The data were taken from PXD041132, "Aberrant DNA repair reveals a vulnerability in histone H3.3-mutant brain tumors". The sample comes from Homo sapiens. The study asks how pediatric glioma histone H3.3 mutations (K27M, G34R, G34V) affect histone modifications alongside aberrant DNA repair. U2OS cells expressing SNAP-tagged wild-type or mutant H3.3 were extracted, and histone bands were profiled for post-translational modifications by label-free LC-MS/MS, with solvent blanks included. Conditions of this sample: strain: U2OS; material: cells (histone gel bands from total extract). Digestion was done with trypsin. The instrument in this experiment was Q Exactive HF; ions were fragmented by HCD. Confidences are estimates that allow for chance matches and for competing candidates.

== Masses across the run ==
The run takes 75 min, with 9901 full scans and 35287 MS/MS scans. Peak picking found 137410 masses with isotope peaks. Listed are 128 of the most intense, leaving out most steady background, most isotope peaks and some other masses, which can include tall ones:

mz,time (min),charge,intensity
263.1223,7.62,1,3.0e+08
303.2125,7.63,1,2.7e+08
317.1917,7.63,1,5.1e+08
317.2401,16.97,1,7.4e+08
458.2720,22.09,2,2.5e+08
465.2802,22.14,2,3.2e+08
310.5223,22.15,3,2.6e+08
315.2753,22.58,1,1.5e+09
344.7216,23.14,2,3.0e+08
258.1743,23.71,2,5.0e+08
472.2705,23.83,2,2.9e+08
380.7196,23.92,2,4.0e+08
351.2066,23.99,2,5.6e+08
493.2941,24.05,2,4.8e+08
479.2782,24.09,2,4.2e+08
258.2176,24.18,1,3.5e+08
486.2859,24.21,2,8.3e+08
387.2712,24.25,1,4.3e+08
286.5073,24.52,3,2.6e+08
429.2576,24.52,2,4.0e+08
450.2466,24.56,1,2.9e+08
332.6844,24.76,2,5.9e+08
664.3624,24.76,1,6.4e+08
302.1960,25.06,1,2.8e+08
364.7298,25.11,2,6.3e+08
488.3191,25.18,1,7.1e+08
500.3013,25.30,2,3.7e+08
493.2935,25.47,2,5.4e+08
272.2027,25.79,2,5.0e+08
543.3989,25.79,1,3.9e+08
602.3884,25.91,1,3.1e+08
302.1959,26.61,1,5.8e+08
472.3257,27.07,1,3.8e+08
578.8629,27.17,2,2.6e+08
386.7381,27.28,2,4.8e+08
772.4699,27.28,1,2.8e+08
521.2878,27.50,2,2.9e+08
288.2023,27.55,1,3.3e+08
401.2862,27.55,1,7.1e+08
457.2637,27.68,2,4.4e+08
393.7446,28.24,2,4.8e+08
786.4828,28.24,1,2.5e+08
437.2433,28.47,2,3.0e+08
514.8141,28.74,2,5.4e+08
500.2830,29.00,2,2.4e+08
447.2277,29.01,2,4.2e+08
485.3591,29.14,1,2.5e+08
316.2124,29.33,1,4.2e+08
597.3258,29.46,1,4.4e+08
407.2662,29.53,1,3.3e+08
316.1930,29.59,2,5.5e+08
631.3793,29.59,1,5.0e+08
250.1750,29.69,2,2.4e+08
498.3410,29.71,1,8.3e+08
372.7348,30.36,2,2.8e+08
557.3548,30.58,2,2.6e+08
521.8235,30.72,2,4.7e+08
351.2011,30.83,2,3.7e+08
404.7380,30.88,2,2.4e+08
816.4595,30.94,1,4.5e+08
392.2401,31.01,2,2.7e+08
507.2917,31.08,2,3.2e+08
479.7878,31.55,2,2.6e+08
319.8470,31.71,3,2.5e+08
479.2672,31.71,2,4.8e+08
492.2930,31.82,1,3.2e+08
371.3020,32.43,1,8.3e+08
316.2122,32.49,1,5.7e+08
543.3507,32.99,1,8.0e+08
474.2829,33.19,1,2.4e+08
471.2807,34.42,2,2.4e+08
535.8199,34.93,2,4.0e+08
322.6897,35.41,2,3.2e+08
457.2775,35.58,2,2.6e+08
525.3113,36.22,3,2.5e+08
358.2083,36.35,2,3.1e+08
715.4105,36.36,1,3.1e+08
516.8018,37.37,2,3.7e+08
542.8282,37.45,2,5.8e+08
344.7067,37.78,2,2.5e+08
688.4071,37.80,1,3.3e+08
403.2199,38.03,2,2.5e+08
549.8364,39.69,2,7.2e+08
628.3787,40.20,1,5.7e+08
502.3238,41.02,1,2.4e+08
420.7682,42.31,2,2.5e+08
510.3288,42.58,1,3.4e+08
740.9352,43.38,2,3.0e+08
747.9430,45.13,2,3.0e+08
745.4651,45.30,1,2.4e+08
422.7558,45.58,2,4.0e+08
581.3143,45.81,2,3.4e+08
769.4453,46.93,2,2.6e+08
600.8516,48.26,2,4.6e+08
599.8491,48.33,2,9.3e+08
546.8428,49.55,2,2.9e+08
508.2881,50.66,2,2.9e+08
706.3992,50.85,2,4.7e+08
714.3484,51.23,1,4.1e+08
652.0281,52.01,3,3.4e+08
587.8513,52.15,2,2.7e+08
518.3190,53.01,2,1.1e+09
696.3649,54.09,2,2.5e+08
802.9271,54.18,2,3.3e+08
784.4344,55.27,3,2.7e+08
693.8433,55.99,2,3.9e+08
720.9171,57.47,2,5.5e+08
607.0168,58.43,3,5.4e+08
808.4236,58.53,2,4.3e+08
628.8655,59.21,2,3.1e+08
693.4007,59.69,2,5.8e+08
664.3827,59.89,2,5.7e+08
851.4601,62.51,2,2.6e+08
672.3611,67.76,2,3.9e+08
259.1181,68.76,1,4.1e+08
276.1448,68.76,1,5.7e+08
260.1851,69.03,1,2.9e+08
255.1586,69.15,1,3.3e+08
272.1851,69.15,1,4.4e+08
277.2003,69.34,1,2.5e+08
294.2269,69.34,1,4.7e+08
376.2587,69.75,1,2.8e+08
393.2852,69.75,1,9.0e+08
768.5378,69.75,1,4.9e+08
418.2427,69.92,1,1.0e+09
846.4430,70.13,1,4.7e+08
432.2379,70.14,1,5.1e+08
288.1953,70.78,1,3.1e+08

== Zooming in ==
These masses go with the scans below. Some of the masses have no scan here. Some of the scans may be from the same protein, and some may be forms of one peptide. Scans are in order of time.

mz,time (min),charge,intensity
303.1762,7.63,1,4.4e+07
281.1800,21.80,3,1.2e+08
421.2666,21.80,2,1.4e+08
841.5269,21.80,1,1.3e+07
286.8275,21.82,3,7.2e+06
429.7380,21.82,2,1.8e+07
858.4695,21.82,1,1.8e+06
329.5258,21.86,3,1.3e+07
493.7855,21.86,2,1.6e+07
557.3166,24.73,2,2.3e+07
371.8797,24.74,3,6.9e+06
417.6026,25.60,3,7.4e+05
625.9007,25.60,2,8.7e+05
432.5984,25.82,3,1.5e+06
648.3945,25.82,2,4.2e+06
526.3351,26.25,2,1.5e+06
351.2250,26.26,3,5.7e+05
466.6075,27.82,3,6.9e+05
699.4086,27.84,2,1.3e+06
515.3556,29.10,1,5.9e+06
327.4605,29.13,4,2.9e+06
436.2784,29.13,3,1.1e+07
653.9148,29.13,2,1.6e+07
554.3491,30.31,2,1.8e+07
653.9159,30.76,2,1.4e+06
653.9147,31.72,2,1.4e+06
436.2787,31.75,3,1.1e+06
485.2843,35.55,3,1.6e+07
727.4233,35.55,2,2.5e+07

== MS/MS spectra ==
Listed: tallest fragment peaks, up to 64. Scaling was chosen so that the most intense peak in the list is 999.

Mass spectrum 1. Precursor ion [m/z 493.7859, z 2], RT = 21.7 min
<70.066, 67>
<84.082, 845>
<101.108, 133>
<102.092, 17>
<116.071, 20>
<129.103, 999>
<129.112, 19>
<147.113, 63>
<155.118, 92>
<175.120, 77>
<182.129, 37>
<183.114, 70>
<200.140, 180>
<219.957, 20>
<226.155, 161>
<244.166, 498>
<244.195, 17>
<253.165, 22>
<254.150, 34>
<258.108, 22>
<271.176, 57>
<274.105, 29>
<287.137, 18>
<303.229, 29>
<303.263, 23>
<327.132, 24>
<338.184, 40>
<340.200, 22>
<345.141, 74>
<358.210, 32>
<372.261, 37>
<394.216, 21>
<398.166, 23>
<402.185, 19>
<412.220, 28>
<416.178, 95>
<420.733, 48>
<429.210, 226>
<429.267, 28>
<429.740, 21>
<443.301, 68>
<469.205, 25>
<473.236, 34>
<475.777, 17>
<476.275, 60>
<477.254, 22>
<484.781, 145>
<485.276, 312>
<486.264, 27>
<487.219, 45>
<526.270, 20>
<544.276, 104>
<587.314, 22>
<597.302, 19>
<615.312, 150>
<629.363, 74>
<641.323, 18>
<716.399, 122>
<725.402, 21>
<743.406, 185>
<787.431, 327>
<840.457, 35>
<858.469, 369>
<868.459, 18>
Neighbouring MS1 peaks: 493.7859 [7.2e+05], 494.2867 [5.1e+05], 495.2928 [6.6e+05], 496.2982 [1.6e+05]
Annotated peaks: 147.113 is y1 +K | 244.166 is y2 +P | 372.261 is y3 +K | 443.301 is y4 +A | 629.363 is y6 +GE | 716.399 is y7 +S | 787.431 is y8 +A | 394.216 is y8^2 | 858.469 is y9 +A | 429.740 is y9^2 | 200.140 is b2 +KA | 271.176 is b3 +A | 358.210 is b4 +S | 544.276 is b6 +GE | 615.312 is b7 +A | 743.406 is b8 +K | 840.457 is b9 +P | 420.733 is b9^2 | 129.103 is y1-18 | 226.155 is y2-18 | 182.129 is b2-18 | 183.114 is b2-17 | 253.165 is b3-18 | 254.150 is b3-17 | 340.200 is b4-18 | 597.302 is b7-18 | 725.402 is b8-18 | 412.220 is b9-17^2 | 101.108 is a1 | 587.314 is a7 | 484.781 is precursor-18^2 | 485.276 is precursor-17^2 | 258.108 is int GEA | 274.105 is int SGE | 287.137 is int AASG | 345.141 is int ASGE | 70.066 is immonium P | 84.082 is immonium K-17
Peptide: KAASGEAKPK (confidence 0.99)
Source protein: Histone H1.4 (H1-4, P10412) (or a close relative)

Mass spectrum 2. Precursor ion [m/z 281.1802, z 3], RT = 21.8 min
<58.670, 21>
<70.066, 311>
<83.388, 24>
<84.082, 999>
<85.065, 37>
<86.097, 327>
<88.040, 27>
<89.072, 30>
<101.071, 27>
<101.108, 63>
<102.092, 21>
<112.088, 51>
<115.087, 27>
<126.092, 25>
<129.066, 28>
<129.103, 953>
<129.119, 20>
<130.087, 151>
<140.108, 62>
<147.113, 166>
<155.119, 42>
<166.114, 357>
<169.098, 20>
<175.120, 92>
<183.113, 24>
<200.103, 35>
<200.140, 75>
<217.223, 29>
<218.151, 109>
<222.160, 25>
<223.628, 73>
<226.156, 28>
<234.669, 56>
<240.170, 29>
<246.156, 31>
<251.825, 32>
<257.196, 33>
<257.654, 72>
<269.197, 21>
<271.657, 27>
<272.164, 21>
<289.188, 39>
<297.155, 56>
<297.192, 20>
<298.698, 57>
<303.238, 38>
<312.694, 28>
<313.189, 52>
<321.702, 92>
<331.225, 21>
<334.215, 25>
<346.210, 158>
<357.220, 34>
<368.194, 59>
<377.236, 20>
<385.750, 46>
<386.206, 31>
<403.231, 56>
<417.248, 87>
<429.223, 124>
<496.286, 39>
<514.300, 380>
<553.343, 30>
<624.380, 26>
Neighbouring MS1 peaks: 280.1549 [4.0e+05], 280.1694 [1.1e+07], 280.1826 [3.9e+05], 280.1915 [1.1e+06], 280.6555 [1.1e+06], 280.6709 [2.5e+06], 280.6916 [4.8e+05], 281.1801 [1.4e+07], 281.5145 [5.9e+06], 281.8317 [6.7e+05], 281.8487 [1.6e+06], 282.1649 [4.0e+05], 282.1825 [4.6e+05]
Annotated peaks: 147.113 is y1 +K | 218.151 is y2 +A | 289.188 is y3 +A | 346.210 is y4 +G | 417.248 is y5 +A | 514.300 is y6 +P | 257.654 is y6^2 | 321.702 is y7^2 +K | 385.750 is y8^2 +K | 200.140 is b2 +AK | 553.343 is b6 | 624.380 is b7 +A | 312.694 is b7^2 | 129.103 is y1-18 | 130.087 is y1-17 | 272.164 is y3-17 | 313.189 is y7-17^2 | 377.236 is y8-17^2 | 183.113 is b2-17 | 200.103 is int AGA | 297.155 is int PAGA | 297.192 is int KPA | 368.194 is int PAGAA | 70.066 is immonium P | 84.082 is immonium K-17 | 101.108 is immonium K
Peptide: AKKPAGAAK (confidence 0.99)
Source protein: Histone H1.4 (H1-4, P10412)

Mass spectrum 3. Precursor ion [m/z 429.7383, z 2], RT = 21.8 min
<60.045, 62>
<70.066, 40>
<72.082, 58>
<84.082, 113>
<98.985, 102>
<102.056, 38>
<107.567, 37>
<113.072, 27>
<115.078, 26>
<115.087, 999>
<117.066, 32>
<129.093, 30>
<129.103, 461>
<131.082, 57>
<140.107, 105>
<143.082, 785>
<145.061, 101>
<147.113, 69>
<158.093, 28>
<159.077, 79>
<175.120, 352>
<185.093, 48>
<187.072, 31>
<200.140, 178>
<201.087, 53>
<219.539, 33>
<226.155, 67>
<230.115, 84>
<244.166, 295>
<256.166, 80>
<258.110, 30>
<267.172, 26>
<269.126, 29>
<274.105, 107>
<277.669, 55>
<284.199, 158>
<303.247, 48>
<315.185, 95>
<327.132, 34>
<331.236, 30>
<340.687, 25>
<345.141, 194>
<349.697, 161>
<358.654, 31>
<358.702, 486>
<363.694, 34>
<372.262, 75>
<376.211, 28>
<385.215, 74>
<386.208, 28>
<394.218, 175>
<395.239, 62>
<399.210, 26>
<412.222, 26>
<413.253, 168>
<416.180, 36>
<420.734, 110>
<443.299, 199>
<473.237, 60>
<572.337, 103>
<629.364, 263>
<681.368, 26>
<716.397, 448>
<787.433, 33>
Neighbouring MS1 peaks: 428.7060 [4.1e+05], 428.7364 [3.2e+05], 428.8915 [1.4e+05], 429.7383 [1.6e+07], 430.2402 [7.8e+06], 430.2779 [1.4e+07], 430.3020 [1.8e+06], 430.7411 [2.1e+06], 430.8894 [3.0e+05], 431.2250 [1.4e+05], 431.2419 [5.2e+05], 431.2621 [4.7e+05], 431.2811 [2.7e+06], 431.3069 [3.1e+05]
Relative to scan 1, the neutral mass is about 128.10 Da lighter. Recurring here: that scan's y1, y2, y3, y4, y6, y7, y8 and y8^2. Moved by the same mass: that scan's b3 to 143.082 (b2 here), b4 to 230.115 (b3 here), b6 to 416.180 (b5 here).
Annotated peaks: 147.113 is y1 +K | 244.166 is y2 +P | 372.262 is y3 +K | 443.299 is y4 +A | 572.337 is y5 +E | 629.364 is y6 +G | 315.185 is y6^2 | 716.397 is y7 +S | 358.702 is y7^2 | 787.433 is y8 +A | 394.218 is y8^2 | 143.082 is b2 +AA | 230.115 is b3 +S | 416.180 is b5 +GE | 129.103 is y1-18 | 226.155 is y2-18 | 277.669 is y5-18^2 | 349.697 is y7-18^2 | 385.215 is y8-18^2 | 269.126 is b4-18 | 115.087 is a2 | 420.734 is precursor-18^2 | 117.066 is int SG-28 | 131.082 is int AS-28 | 145.061 is int SG | 159.077 is int AS | 187.072 is int GE | 200.140 is int AK | 201.087 is int EA | 258.110 is int GEA | 274.105 is int SGE | 345.141 is int ASGE | 386.208 is int GEAK | 60.045 is immonium S | 70.066 is immonium P | 84.082 is immonium K-17 | 102.056 is immonium E
Peptide: AASGEAKPK (confidence 0.99)
Source protein: Histone H1.4 (H1-4, P10412) (or a close relative)

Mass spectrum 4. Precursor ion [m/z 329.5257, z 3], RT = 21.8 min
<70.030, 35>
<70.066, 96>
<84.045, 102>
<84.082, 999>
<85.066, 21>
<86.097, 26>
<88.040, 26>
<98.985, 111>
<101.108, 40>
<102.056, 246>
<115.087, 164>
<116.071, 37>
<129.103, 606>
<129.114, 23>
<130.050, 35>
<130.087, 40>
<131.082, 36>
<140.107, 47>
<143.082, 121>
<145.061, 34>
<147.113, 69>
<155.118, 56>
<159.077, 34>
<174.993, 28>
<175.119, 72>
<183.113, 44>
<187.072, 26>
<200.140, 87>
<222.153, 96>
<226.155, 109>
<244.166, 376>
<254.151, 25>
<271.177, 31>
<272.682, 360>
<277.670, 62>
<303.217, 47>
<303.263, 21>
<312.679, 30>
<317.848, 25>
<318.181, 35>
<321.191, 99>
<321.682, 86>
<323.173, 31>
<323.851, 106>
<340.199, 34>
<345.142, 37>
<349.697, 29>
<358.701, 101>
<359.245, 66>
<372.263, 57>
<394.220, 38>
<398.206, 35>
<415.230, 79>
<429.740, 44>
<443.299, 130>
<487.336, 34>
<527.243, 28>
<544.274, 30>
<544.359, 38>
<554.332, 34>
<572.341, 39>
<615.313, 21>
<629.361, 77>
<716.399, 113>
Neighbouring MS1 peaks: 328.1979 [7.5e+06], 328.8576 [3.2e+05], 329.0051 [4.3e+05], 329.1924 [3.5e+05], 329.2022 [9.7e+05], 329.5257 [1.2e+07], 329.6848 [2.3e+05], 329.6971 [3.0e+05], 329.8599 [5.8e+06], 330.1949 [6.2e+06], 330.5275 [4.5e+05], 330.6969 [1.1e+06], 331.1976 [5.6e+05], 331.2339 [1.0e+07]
The same neutral mass as scan 1, at another charge and at about the same time. The peaks in common include scan 1's y1, y2, y3, y4, y6, y7, y8^2 and y9^2.
Annotated peaks: 147.113 is y1 +K | 244.166 is y2 +P | 372.263 is y3 +K | 443.299 is y4 +A | 222.153 is y4^2 | 572.341 is y5 +E | 629.361 is y6 +G | 716.399 is y7 +S | 358.701 is y7^2 | 394.220 is y8^2 +A | 429.740 is y9^2 +A | 200.140 is b2 +KA | 271.177 is b3 +A | 415.230 is b5 +SG | 544.274 is b6 +E | 615.313 is b7 +A | 129.103 is y1-18 | 130.087 is y1-17 | 226.155 is y2-18 | 554.332 is y5-18 | 277.670 is y5-18^2 | 349.697 is y7-18^2 | 183.113 is b2-17 | 254.151 is b3-17 | 340.199 is b4-18 | 398.206 is b5-17 | 527.243 is b6-17 | 101.108 is a1 | 323.851 is precursor-17^3 | 345.142 is int ASGE | 70.066 is immonium P | 84.045 is immonium E-18 | 84.082 is immonium K-17 | 102.056 is immonium E
Peptide: KAASGEAKPK (confidence 0.99)
Source protein: Histone H1.4 (H1-4, P10412) (or a close relative)

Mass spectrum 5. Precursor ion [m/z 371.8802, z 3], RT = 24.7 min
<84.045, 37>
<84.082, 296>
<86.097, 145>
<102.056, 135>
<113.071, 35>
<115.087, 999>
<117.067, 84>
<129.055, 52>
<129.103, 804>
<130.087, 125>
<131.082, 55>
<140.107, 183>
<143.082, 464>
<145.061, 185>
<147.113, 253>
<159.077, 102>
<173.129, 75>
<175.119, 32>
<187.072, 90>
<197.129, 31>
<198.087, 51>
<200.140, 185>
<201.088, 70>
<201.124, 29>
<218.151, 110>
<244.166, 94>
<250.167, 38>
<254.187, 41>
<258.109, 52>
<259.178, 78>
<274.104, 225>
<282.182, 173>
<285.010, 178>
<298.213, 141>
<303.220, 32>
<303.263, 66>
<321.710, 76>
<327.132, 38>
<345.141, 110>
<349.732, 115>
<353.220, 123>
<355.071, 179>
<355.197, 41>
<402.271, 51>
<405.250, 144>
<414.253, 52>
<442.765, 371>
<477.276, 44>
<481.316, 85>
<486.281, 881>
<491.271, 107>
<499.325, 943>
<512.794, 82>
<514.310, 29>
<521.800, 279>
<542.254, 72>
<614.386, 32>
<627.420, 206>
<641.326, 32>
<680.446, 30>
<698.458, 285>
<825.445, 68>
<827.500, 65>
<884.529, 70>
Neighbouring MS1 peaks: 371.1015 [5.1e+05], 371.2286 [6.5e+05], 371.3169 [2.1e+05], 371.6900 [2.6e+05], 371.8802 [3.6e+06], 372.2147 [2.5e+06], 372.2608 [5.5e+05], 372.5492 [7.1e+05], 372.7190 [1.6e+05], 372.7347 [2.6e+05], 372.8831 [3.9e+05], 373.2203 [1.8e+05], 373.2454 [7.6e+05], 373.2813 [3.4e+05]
Against scan 3, the neutral mass is about 255.16 Da heavier. Shared peaks include that scan's b2 and y1. Shifted by that mass: scan 3's y2 to 499.325 (y4 here), y3 to 627.420 (y5 here), y4 to 698.458 (y6 here), y5 to 827.500 (y7 here), y6 to 884.529 (y8 here).
Annotated peaks: 147.113 is y1 +K | 218.151 is y2 +A | 402.271 is y3 +K[Propionyl] | 499.325 is y4 +P | 250.167 is y4^2 | 627.420 is y5 +K | 698.458 is y6 +A | 349.732 is y6^2 | 827.500 is y7 +E | 414.253 is y7^2 | 884.529 is y8 +G | 442.765 is y8^2 | 486.281 is y9^2 +S | 521.800 is y10^2 +A | 143.082 is b2 +AA | 129.103 is y1-18 | 130.087 is y1-17 | 200.140 is y2-18 | 201.124 is y2-17 | 481.316 is y4-18 | 405.250 is y7-18^2 | 477.276 is y9-18^2 | 512.794 is y10-18^2 | 115.087 is a2 | 117.067 is int SG-28 | 131.082 is int AS-28 | 145.061 is int SG | 159.077 is int AS | 187.072 is int GE | 201.088 is int EA | 254.187 is int PK[Propionyl]-28 | 258.109 is int GEA | 274.104 is int SGE | 282.182 is int PK[Propionyl] | 345.141 is int ASGE | 353.220 is int PK[Propionyl]A | 84.045 is immonium E-18 | 84.082 is immonium K-17 | 102.056 is immonium E
Peptide: AASGEAKPK[Propionyl]AK (confidence 0.90)
Source protein: Histone H1.4 (H1-4, P10412) (or a close relative)

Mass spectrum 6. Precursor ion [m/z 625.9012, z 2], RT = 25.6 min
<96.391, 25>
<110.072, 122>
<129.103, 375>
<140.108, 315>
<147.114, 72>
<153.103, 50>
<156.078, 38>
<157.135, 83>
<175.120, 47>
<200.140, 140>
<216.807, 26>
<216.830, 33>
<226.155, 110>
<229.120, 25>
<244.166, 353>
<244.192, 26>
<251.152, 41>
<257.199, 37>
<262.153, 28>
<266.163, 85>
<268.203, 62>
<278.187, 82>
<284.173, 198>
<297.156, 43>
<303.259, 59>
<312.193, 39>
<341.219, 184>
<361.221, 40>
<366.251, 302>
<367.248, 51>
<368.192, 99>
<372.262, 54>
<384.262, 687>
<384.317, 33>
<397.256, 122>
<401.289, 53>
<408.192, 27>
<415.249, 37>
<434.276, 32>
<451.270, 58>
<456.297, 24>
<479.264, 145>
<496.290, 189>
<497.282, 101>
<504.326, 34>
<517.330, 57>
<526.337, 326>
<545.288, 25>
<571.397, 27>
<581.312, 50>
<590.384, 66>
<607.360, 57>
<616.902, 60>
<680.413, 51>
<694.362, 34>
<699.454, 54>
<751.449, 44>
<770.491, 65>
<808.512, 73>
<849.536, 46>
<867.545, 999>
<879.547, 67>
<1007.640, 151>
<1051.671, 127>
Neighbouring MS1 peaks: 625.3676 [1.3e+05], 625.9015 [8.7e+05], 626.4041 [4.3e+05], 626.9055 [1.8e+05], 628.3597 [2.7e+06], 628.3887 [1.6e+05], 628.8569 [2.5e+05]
Against scan 2, the neutral mass is about 409.27 Da heavier. The peaks in common include scan 2's b2 and y1. Shifted by that mass, divided by the ion's charge: that scan's y7^2 to 526.337 (y10^2 here), y8^2 to 590.384 (y11^2 here).
Annotated peaks: 147.114 is y1 +K | 244.166 is y2 +P | 372.262 is y3 +K | 571.397 is y5 +AK | 699.454 is y7 +GA | 770.491 is y8 +A | 867.545 is y9 +P | 434.276 is y9^2 | 1051.671 is y10 +K[Propionyl] | 526.337 is y10^2 | 590.384 is y11^2 +K | 200.140 is b2 +AK | 384.262 is b3 +K[Propionyl] | 680.413 is b7 | 751.449 is b8 +A | 879.547 is b9 +K | 1007.640 is b10 +K | 504.326 is b10^2 | 129.103 is y1-18 | 226.155 is y2-18 | 366.251 is b3-18 | 616.902 is precursor-18^2 | 257.199 is int KK | 297.156 is int PAGA | 368.192 is int PAGAA | 496.290 is int PAGAAK
Peptide: AKK[Propionyl]PAGAAKKPK (confidence 0.90)
Source protein: Histone H1.4 (H1-4, P10412)

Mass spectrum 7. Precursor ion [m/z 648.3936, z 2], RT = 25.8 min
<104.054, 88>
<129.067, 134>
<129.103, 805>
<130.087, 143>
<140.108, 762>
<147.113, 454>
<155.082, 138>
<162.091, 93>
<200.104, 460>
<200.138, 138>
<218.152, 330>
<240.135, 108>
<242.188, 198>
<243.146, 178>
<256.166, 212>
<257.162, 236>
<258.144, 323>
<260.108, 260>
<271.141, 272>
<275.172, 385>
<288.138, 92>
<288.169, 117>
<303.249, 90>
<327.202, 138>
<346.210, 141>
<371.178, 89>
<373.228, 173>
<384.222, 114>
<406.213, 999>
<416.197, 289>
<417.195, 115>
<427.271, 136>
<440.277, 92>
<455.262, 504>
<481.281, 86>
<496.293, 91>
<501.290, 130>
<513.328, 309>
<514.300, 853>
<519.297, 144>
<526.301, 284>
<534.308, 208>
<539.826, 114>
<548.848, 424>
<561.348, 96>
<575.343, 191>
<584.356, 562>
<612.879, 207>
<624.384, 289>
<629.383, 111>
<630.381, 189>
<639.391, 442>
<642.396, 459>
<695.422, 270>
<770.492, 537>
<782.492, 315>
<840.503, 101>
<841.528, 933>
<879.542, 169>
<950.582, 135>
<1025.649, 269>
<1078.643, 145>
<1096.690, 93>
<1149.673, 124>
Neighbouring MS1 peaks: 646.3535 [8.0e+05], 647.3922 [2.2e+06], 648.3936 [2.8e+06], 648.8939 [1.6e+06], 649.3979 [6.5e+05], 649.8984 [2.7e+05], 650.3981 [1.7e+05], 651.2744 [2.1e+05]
Against scan 2, this peptide measures about 454.25 Da heavier. The peaks in common include scan 2's y1, y2, y4 and y6. Shifted by that mass, divided by the ion's charge: that scan's b7 to 1078.643 (b12 here), b7^2 to 539.826 (b12^2 here), y8^2 to 612.879 (y13^2 here).
Annotated peaks: 147.113 is y1 +K | 218.152 is y2 +A | 346.210 is y4 +GA | 514.300 is y6 +PA | 642.396 is y7 +K | 770.492 is y8 +K | 841.528 is y9 +A | 1025.649 is y10 +K[Propionyl] | 513.328 is y10^2 | 1096.690 is y11 +A | 548.848 is y11^2 | 612.879 is y13^2 +GA | 129.067 is b2 +AG | 200.104 is b3 +A | 271.141 is b4 +A | 455.262 is b5 +K[Propionyl] | 526.301 is b6 +A | 782.492 is b8 +KK | 879.542 is b9 +P | 440.277 is b9^2 | 950.582 is b10 +A | 1078.643 is b12 +GA | 539.826 is b12^2 | 1149.673 is b13 +A | 575.343 is b13^2 | 129.103 is y1-18 | 130.087 is y1-17 | 243.146 is a4 | 427.271 is a5 | 639.391 is precursor-18^2 | 256.166 is int AK[Propionyl] | 327.202 is int AAK[Propionyl]
Peptide: AGAAK[Propionyl]AKKPAGAAK (confidence 0.90)
Source protein: Histone H1.4 (H1-4, P10412)

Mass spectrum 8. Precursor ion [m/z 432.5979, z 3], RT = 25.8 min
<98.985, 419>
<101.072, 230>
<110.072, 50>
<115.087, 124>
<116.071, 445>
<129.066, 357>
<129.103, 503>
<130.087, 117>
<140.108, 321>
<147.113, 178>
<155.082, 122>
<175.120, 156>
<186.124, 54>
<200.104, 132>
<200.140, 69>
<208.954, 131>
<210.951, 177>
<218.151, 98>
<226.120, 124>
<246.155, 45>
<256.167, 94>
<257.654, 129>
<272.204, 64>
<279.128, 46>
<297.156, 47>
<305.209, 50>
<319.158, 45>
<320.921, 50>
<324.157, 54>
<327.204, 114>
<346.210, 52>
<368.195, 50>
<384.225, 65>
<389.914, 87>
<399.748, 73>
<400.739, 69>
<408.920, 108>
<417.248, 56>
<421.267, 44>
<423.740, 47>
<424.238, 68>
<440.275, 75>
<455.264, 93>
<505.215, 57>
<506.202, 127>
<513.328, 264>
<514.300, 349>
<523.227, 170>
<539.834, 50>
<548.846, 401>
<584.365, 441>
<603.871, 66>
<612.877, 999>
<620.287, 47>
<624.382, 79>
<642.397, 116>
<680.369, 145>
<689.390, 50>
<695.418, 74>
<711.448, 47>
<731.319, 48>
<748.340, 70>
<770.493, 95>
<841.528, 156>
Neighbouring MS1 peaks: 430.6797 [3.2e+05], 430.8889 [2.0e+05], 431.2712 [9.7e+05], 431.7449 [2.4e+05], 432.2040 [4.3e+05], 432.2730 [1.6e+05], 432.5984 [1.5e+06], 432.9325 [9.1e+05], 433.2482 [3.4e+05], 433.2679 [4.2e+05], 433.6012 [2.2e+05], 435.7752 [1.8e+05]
Same neutral mass as scan 7, at another charge and at about the same time. Recurring here: that scan's y4, y6, y7, y8, y9, y10^2, y11^2 and y13^2.
Annotated peaks: 147.113 is y1 +K | 218.151 is y2 +A | 346.210 is y4 +GA | 417.248 is y5 +A | 514.300 is y6 +P | 257.654 is y6^2 | 642.397 is y7 +K | 770.493 is y8 +K | 841.528 is y9 +A | 421.267 is y9^2 | 513.328 is y10^2 +K[Propionyl] | 548.846 is y11^2 +A | 584.365 is y12^2 +A | 389.914 is y12^3 | 612.877 is y13^2 +G | 408.920 is y13^3 | 129.066 is b2 +AG | 200.104 is b3 +A | 455.264 is b5 +AK[Propionyl] | 440.275 is b9^2 | 129.103 is y1-18 | 130.087 is y1-17 | 200.140 is y2-18 | 101.072 is a2 | 226.120 is int PAG | 256.167 is int AK[Propionyl] | 297.156 is int PAGA | 327.204 is int AAK[Propionyl] | 368.195 is int PAGAA | 384.225 is int GAAK[Propionyl]
Peptide: AGAAK[Propionyl]AKKPAGAAK (confidence 0.90)
Source protein: Histone H1.4 (H1-4, P10412)

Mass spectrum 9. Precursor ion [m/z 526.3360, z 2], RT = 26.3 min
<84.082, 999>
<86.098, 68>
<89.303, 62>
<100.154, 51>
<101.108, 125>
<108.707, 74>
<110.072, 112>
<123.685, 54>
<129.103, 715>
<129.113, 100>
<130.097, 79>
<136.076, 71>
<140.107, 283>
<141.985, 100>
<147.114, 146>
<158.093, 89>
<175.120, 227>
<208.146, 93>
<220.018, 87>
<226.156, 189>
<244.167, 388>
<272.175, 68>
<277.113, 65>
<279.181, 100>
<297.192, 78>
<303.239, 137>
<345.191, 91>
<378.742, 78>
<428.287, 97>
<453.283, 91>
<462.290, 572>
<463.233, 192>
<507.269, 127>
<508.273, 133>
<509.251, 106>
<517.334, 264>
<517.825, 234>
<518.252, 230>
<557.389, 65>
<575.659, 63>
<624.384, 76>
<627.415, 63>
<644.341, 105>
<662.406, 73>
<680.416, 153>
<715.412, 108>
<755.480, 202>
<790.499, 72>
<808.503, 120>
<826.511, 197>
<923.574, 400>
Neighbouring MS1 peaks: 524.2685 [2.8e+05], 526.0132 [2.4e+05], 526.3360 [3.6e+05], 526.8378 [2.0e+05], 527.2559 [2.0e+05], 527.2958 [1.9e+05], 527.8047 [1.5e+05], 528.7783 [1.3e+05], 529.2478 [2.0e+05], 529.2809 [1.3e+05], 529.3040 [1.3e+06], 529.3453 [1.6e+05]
Relative to scan 6, this peptide measures about 199.13 Da lighter. The peaks in common include scan 6's y1 and y2. Shifted by that mass: that scan's b10 to 808.503 (b8 here).
Annotated peaks: 147.114 is y1 +K | 244.167 is y2 +P | 428.287 is y3 +K[Propionyl] | 627.415 is y5 +AK | 755.480 is y7 +GA | 826.511 is y8 +A | 923.574 is y9 +P | 462.290 is y9^2 | 226.156 is b2 +KP | 297.192 is b3 +A | 624.384 is b7 | 808.503 is b8 +K[Propionyl] | 453.283 is b9^2 +P | 129.103 is y1-18 | 208.146 is b2-18 | 279.181 is b3-18 | 790.499 is b8-18 | 101.108 is a1 | 517.334 is precursor-18^2 | 517.825 is precursor-17^2 | 84.082 is immonium K-17
Peptide: KPAGAAKK[Propionyl]PK (confidence 0.85) / none of these (confidence 0.15)
Source protein: Histone H1.4 (H1-4, P10412) (or a close relative)

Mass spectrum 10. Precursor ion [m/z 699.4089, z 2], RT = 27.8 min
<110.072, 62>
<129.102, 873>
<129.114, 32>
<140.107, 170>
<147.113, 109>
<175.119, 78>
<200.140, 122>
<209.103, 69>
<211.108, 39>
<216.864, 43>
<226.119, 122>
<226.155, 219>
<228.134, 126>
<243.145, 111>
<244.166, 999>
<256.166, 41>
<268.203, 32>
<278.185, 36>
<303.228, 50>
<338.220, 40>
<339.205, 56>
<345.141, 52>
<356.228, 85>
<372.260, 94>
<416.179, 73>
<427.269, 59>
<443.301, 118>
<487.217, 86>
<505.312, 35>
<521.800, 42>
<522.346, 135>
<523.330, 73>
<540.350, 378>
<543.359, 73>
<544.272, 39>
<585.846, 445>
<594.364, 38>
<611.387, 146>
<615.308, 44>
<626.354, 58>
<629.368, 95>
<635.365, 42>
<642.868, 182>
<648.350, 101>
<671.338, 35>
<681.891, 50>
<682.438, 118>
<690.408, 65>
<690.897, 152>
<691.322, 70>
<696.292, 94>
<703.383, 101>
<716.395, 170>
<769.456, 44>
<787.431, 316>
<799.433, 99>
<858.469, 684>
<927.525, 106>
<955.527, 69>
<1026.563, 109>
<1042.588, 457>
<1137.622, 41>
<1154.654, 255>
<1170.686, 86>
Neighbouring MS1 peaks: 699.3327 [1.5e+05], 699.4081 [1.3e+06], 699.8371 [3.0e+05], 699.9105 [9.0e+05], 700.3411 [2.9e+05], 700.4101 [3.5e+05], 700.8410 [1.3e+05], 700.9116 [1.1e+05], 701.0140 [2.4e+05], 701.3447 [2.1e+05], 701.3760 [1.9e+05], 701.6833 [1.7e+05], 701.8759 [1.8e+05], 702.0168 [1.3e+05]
Against scan 1, this peptide measures about 411.25 Da heavier. Recurring here: scan 1's y1, y2, y3, y4, y6, y7, y8 and y9. Shifted by that mass: that scan's b2 to 611.387 (b5 here), b4 to 769.456 (b7 here), b6 to 955.527 (b9 here), b7 to 1026.563 (b10 here), b8 to 1154.654 (b11 here).
Annotated peaks: 147.113 is y1 +K | 244.166 is y2 +P | 372.260 is y3 +K | 443.301 is y4 +A | 629.368 is y6 +GE | 716.395 is y7 +S | 787.431 is y8 +A | 858.469 is y9 +A | 1042.588 is y10 +K[Propionyl] | 521.800 is y10^2 | 1170.686 is y11 +K | 585.846 is y11^2 | 642.868 is y12^2 +N | 228.134 is b2 +LN | 356.228 is b3 +K | 540.350 is b4 +K[Propionyl] | 611.387 is b5 +A | 769.456 is b7 +AS | 955.527 is b9 +GE | 1026.563 is b10 +A | 1154.654 is b11 +K | 626.354 is b12^2 +P | 129.102 is y1-18 | 226.155 is y2-18 | 211.108 is b2-17 | 338.220 is b3-18 | 339.205 is b3-17 | 523.330 is b4-17 | 594.364 is b5-17 | 1137.622 is b11-17 | 200.140 is a2 | 927.525 is a9 | 690.408 is precursor-18^2 | 690.897 is precursor-17^2 | 243.145 is int NK | 256.166 is int K[Propionyl]A | 345.141 is int ASGE | 427.269 is int NKK[Propionyl]
Peptide: LNKK[Propionyl]AASGEAKPK (confidence 0.90)
Source protein: Histone H1.4 (H1-4, P10412) (or a close relative)

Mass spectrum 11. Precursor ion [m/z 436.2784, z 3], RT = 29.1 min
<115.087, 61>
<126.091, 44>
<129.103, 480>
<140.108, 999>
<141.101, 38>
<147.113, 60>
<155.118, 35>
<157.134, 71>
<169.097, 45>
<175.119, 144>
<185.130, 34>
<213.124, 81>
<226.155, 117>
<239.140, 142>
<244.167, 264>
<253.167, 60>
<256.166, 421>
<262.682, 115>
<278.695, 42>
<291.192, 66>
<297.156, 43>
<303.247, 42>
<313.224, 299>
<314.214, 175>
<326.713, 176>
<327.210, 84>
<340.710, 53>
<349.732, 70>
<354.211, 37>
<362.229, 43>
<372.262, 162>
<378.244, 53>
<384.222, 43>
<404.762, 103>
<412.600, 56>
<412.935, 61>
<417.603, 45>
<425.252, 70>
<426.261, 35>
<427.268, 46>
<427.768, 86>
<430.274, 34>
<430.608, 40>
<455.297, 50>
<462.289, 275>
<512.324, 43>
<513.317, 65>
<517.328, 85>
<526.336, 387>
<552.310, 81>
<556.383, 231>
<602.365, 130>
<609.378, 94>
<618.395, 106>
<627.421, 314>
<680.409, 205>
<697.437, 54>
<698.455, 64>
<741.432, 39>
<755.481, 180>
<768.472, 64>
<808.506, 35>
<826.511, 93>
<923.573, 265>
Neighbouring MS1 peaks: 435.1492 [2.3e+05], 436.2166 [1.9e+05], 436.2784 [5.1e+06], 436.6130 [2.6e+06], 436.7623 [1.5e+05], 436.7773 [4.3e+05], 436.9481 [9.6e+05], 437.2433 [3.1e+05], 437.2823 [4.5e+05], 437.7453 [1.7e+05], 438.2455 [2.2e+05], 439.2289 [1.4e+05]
Against scan 6, this peptide measures about 56.03 Da heavier. Shared peaks include that scan's b7, y1, y2, y3 and y10^2. Shifted by that mass: that scan's b2 to 256.166, y5 to 627.421, y7 to 755.481, y8 to 826.511, y9 to 923.573.
Annotated peaks: 147.113 is y1 +K | 244.167 is y2 +P | 372.262 is y3 +K | 556.383 is y4 +K[Propionyl] | 278.695 is y4^2 | 627.421 is y5 +A | 314.214 is y5^2 | 698.455 is y6 +A | 349.732 is y6^2 | 755.481 is y7 +G | 378.244 is y7^2 | 826.511 is y8 +A | 923.573 is y9 +P | 462.289 is y9^2 | 526.336 is y10^2 +K | 618.395 is y11^2 +K[Propionyl] | 412.600 is y11^3 | 256.166 is b2 +AK[Propionyl] | 609.378 is b6 | 680.409 is b7 +A | 340.710 is b7^2 | 129.103 is y1-18 | 226.155 is y2-18 | 239.140 is b2-17 | 430.274 is precursor-18^3 | 430.608 is precursor-17^3 | 141.101 is int PA-28 | 169.097 is int PA | 297.156 is int PAGA | 313.224 is int K[Propionyl]K | 455.297 is int AAK[Propionyl]K | 412.935 is y11^3+i
Peptide: AK[Propionyl]KPAGAAK[Propionyl]KPK (confidence 0.85) / none of these (confidence 0.15)
Source protein: Histone H1.4 (H1-4, P10412)

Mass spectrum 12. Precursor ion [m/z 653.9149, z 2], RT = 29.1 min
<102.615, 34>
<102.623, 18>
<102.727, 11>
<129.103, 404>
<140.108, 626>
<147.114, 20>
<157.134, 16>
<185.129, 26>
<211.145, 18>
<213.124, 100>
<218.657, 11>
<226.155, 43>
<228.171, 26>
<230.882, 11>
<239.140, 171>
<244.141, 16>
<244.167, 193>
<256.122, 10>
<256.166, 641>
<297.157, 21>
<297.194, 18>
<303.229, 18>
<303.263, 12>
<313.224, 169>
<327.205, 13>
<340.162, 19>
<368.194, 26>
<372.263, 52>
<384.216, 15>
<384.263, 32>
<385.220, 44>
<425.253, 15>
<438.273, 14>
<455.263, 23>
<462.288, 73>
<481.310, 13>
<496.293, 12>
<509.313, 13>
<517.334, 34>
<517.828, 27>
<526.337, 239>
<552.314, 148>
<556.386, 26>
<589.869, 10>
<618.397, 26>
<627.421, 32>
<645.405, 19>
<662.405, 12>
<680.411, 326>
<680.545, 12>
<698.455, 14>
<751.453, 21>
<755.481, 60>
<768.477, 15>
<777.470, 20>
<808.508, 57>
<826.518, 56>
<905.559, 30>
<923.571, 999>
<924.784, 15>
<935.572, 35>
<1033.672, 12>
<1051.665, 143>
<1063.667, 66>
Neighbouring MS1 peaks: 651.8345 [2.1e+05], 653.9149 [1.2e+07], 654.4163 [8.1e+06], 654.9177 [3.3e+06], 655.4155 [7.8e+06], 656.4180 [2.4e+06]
Same neutral mass as scan 11, in a different charge state and at about the same time. The peaks in common include that scan's y5, y6, y7, y8, y9, y9^2, y10^2 and y11^2.
Annotated peaks: 147.114 is y1 +K | 244.167 is y2 +P | 372.263 is y3 +K | 556.386 is y4 +K[Propionyl] | 627.421 is y5 +A | 698.455 is y6 +A | 755.481 is y7 +G | 826.518 is y8 +A | 923.571 is y9 +P | 462.288 is y9^2 | 1051.665 is y10 +K | 526.337 is y10^2 | 618.397 is y11^2 +K[Propionyl] | 256.166 is b2 +AK[Propionyl] | 384.263 is b3 +K | 481.310 is b4 +P | 680.411 is b7 +AGA | 751.453 is b8 +A | 935.572 is b9 +K[Propionyl] | 1063.667 is b10 +K | 129.103 is y1-18 | 226.155 is y2-18 | 517.828 is y10-17^2 | 239.140 is b2-17 | 662.405 is b7-18 | 228.171 is a2 | 645.405 is precursor-17^2 | 297.157 is int PAGA | 297.194 is int KPA | 313.224 is int K[Propionyl]K | 327.205 is int AAK[Propionyl] | 368.194 is int PAGAA | 552.314 is int PAGAAK[Propionyl]
Peptide: AK[Propionyl]KPAGAAK[Propionyl]KPK (confidence 0.90)
Source protein: Histone H1.4 (H1-4, P10412)

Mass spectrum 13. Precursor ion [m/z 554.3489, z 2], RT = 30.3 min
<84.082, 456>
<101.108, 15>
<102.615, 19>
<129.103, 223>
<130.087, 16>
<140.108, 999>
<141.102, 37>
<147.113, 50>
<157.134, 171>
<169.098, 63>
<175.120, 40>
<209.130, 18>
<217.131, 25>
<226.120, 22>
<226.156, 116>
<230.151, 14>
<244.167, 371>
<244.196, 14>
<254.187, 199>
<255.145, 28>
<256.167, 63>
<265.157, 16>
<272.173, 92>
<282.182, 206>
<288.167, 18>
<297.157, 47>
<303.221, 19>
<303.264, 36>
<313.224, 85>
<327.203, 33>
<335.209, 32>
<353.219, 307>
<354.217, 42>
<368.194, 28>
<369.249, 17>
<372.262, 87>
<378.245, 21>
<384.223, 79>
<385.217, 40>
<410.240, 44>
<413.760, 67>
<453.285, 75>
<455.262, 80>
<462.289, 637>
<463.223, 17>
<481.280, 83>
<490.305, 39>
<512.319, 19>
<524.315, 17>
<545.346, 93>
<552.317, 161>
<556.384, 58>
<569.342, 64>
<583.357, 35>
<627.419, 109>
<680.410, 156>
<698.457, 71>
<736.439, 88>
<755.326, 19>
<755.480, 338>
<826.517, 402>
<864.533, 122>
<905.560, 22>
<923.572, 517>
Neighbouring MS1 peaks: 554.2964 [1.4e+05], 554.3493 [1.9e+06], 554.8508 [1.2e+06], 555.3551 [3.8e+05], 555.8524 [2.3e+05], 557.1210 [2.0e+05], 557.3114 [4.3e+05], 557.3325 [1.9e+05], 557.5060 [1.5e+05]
Relative to scan 9, the neutral mass is about 56.03 Da heavier. Shared peaks include scan 9's y1, y2, y5, y7, y8, y9 and y9^2. Moved by the same mass: that scan's b2 to 282.182, b3 to 353.219, b8 to 864.533.
Annotated peaks: 147.113 is y1 +K | 244.167 is y2 +P | 372.262 is y3 +K | 556.384 is y4 +K[Propionyl] | 627.419 is y5 +A | 698.457 is y6 +A | 755.480 is y7 +G | 378.245 is y7^2 | 826.517 is y8 +A | 413.760 is y8^2 | 923.572 is y9 +P | 462.289 is y9^2 | 282.182 is b2 +K[Propionyl]P | 353.219 is b3 +A | 410.240 is b4 +G | 481.280 is b5 +A | 552.317 is b6 +A | 736.439 is b7 +K[Propionyl] | 864.533 is b8 +K | 129.103 is y1-18 | 130.087 is y1-17 | 226.156 is y2-18 | 265.157 is b2-17 | 335.209 is b3-18 | 157.134 is a1 | 254.187 is a2 | 453.285 is a5 | 545.346 is precursor-18^2 | 141.102 is int PA-28 | 169.098 is int PA | 226.120 is int PAG | 256.167 is int AK[Propionyl] | 297.157 is int PAGA | 313.224 is int K[Propionyl]K | 327.203 is int AAK[Propionyl] | 368.194 is int PAGAA | 384.223 is int GAAK[Propionyl] | 84.082 is immonium K-17 | 101.108 is immonium K
Peptide: K[Propionyl]PAGAAK[Propionyl]KPK (confidence 0.70) / [Propionyl]-KPAGAAK[Propionyl]KPK (confidence 0.20) / none of these (confidence 0.10)
Source protein: Histone H1.4 (H1-4, P10412) (or a close relative)

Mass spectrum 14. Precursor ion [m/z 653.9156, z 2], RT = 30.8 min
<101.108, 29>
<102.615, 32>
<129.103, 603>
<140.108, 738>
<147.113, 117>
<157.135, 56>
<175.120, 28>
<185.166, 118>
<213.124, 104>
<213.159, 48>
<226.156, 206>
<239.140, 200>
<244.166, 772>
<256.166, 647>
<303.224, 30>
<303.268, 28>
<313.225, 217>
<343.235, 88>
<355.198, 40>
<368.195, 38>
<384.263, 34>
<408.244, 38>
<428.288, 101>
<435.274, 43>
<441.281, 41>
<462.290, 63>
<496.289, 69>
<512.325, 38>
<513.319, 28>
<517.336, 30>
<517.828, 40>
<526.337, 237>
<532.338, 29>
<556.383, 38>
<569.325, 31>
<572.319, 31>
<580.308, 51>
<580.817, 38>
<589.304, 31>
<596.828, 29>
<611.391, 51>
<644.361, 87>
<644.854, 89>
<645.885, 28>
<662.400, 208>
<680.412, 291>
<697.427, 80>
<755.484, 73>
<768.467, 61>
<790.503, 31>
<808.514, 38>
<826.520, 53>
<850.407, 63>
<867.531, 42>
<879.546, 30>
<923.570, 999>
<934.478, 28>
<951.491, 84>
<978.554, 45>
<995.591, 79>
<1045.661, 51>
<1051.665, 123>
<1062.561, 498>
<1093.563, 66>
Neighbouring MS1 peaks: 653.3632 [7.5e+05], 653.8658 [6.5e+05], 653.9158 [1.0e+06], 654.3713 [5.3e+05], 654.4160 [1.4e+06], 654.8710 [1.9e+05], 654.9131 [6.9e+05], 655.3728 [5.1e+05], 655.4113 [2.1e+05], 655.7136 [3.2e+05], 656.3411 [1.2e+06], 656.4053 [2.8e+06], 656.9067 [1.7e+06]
The same precursor as scan 12, but 2 min later. A modification may sit on another residue here, which would move the fragments between the two sites. The peaks in common include scan 12's y2, y4, y7, y8, y9, y9^2, y10 and y10^2.
Annotated peaks: 147.113 is y1 +K | 244.166 is y2 +P | 428.288 is y3 +K[Propionyl] | 556.383 is y4 +K | 755.484 is y7 +GAA | 826.520 is y8 +A | 923.570 is y9 +P | 462.290 is y9^2 | 1051.665 is y10 +K | 526.337 is y10^2 | 256.166 is b2 +AK[Propionyl] | 384.263 is b3 +K | 680.412 is b7 | 879.546 is b9 +AK | 532.338 is b10^2 +K[Propionyl] | 129.103 is y1-18 | 226.156 is y2-18 | 517.828 is y10-17^2 | 239.140 is b2-17 | 662.400 is b7-18 | 1045.661 is b10-18 | 313.225 is int K[Propionyl]K | 368.195 is int PAGAA | 496.289 is int PAGAAK | 101.108 is immonium K
Peptide: AK[Propionyl]KPAGAAKK[Propionyl]PK (confidence 0.90)
Source protein: Histone H1.4 (H1-4, P10412)

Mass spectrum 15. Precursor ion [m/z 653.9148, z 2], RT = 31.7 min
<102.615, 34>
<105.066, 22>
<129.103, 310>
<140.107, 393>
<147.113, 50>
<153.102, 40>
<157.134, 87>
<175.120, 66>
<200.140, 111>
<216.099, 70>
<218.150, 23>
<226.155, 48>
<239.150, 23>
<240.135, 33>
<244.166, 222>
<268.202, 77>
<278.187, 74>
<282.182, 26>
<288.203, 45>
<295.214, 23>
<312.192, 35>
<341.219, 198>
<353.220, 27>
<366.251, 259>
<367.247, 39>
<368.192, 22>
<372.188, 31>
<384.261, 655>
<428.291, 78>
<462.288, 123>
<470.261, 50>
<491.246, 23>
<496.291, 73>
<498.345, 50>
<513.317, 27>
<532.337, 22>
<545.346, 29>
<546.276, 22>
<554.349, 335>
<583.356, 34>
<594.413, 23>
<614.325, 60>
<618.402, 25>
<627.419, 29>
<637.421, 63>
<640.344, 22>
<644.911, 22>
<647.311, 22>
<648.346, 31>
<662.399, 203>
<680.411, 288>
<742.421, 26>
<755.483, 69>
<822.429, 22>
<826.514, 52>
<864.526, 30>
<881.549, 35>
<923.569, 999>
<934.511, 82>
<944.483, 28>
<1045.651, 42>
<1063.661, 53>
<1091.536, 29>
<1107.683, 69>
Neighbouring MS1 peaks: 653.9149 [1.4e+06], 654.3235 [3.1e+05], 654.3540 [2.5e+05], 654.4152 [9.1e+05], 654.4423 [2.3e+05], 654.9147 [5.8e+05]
Same precursor as scan 12, but 3 min later. A modification may sit on another residue here, which would move the fragments between the two sites. Recurring here: that scan's y1, y2, y5, y7, y8, y9, y9^2 and y11^2.
Annotated peaks: 147.113 is y1 +K | 244.166 is y2 +P | 428.291 is y3 +K[Propionyl] | 627.419 is y5 +AK | 755.483 is y7 +GA | 826.514 is y8 +A | 923.569 is y9 +P | 462.288 is y9^2 | 1107.683 is y10 +K[Propionyl] | 554.349 is y10^2 | 618.402 is y11^2 +K | 200.140 is b2 +AK | 384.261 is b3 +K[Propionyl] | 680.411 is b7 | 1063.661 is b10 +AKK[Propionyl] | 532.337 is b10^2 | 129.103 is y1-18 | 226.155 is y2-18 | 341.219 is y6-17^2 | 366.251 is b3-18 | 662.399 is b7-18 | 1045.651 is b10-18 | 644.911 is precursor-18^2 | 282.182 is int K[Propionyl]P | 353.220 is int K[Propionyl]PA | 368.192 is int PAGAA | 496.291 is int PAGAAK
Peptide: AKK[Propionyl]PAGAAKK[Propionyl]PK (confidence 0.90)
Source protein: Histone H1.4 (H1-4, P10412)

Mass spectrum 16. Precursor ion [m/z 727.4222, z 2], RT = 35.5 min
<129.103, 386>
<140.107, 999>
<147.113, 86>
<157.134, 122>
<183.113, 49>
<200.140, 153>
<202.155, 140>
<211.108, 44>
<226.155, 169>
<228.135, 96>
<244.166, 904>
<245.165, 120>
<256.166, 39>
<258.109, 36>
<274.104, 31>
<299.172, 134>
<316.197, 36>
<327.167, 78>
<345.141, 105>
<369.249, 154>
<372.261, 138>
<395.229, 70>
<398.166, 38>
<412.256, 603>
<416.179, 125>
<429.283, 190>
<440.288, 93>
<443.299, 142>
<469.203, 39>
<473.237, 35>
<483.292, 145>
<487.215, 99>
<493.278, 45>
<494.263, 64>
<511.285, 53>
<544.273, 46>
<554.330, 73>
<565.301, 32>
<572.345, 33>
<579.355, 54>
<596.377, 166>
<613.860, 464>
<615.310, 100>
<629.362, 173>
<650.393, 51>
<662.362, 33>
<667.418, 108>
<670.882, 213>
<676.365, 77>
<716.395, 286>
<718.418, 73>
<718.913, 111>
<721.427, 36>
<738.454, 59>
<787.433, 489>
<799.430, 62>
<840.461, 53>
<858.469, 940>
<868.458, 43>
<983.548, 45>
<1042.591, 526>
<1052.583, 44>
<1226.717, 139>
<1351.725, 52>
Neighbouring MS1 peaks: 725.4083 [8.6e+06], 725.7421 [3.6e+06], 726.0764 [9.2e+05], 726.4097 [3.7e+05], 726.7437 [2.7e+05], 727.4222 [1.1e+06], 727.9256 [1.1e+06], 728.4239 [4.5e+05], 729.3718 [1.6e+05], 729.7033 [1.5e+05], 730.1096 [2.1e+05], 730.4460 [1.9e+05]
Against scan 10, this peptide measures about 56.03 Da heavier. Recurring here: scan 10's y2, y3, y4, y6, y7, y8, y9 and y10. Shifted by that mass, divided by the ion's charge: scan 10's b3 to 412.256, b4 to 596.377, b5 to 667.418, y11 to 1226.717, y11^2 to 613.860.
Annotated peaks: 147.113 is y1 +K | 244.166 is y2 +P | 372.261 is y3 +K | 443.299 is y4 +A | 572.345 is y5 +E | 629.362 is y6 +G | 716.395 is y7 +S | 787.433 is y8 +A | 858.469 is y9 +A | 1042.591 is y10 +K[Propionyl] | 1226.717 is y11 +K[Propionyl] | 613.860 is y11^2 | 670.882 is y12^2 +N | 228.135 is b2 +LN | 412.256 is b3 +K[Propionyl] | 596.377 is b4 +K[Propionyl] | 667.418 is b5 +A | 738.454 is b6 +A | 129.103 is y1-18 | 226.155 is y2-18 | 554.330 is y5-18 | 840.461 is y9-18 | 662.362 is y12-17^2 | 211.108 is b2-17 | 395.229 is b3-17 | 579.355 is b4-17 | 650.393 is b5-17 | 721.427 is b6-17 | 200.140 is a2 | 718.418 is precursor-18^2 | 718.913 is precursor-17^2 | 256.166 is int K[Propionyl]A | 258.109 is int GEA | 274.104 is int SGE | 299.172 is int NK[Propionyl] | 345.141 is int ASGE | 369.249 is int K[Propionyl]K[Propionyl] | 440.288 is int K[Propionyl]K[Propionyl]A | 483.292 is int NK[Propionyl]K[Propionyl]
Peptide: LNK[Propionyl]K[Propionyl]AASGEAKPK (confidence 0.90)
Source protein: Histone H1.4 (H1-4, P10412) (or a close relative)

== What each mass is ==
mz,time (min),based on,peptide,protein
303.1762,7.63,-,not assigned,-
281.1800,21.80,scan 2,AKKPAGAAK,H1-4
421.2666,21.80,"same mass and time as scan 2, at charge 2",AKKPAGAAK,H1-4
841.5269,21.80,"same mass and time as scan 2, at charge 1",AKKPAGAAK,H1-4
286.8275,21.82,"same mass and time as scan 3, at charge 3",AASGEAKPK,H1-4 (or a close relative)
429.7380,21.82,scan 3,AASGEAKPK,H1-4 (or a close relative)
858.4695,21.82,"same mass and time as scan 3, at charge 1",AASGEAKPK,H1-4 (or a close relative)
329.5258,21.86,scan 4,KAASGEAKPK,H1-4 (or a close relative)
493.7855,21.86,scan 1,KAASGEAKPK,H1-4 (or a close relative)
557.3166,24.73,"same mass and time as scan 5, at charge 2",AASGEAKPK[Propionyl]AK,H1-4 (or a close relative)
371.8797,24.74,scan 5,AASGEAKPK[Propionyl]AK,H1-4 (or a close relative)
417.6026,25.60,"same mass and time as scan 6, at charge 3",AKK[Propionyl]PAGAAKKPK,H1-4
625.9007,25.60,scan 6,AKK[Propionyl]PAGAAKKPK,H1-4
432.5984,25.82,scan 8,AGAAK[Propionyl]AKKPAGAAK,H1-4
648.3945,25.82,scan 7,AGAAK[Propionyl]AKKPAGAAK,H1-4
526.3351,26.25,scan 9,KPAGAAKK[Propionyl]PK,H1-4 (or a close relative)
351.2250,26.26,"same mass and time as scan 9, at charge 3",KPAGAAKK[Propionyl]PK,H1-4 (or a close relative)
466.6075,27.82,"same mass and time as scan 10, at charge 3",LNKK[Propionyl]AASGEAKPK,H1-4 (or a close relative)
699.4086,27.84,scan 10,LNKK[Propionyl]AASGEAKPK,H1-4 (or a close relative)
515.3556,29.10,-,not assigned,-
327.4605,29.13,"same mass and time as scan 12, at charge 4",AK[Propionyl]KPAGAAK[Propionyl]KPK,H1-4
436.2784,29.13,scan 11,AK[Propionyl]KPAGAAK[Propionyl]KPK,H1-4
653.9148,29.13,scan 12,AK[Propionyl]KPAGAAK[Propionyl]KPK,H1-4
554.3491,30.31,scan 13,K[Propionyl]PAGAAK[Propionyl]KPK (site uncertain),H1-4 (or a close relative)
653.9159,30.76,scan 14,AK[Propionyl]KPAGAAKK[Propionyl]PK,H1-4
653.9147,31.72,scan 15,AKK[Propionyl]PAGAAKK[Propionyl]PK,H1-4
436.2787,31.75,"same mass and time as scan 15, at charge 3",AKK[Propionyl]PAGAAKK[Propionyl]PK,H1-4
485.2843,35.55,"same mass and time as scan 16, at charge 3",LNK[Propionyl]K[Propionyl]AASGEAKPK,H1-4 (or a close relative)
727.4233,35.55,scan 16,LNK[Propionyl]K[Propionyl]AASGEAKPK,H1-4 (or a close relative)

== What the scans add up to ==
- Scans 1, 2, 3, 4, 5, 6, 7, 8, 9, 10, 11, 12, 13, 14, 15 and 16: 8 peptides of Histone H1.4 (H1-4, P10412). These scans cover residues 107-121 and 123-139 of its 219 residues. 5 of the peptides could also come from a close relative.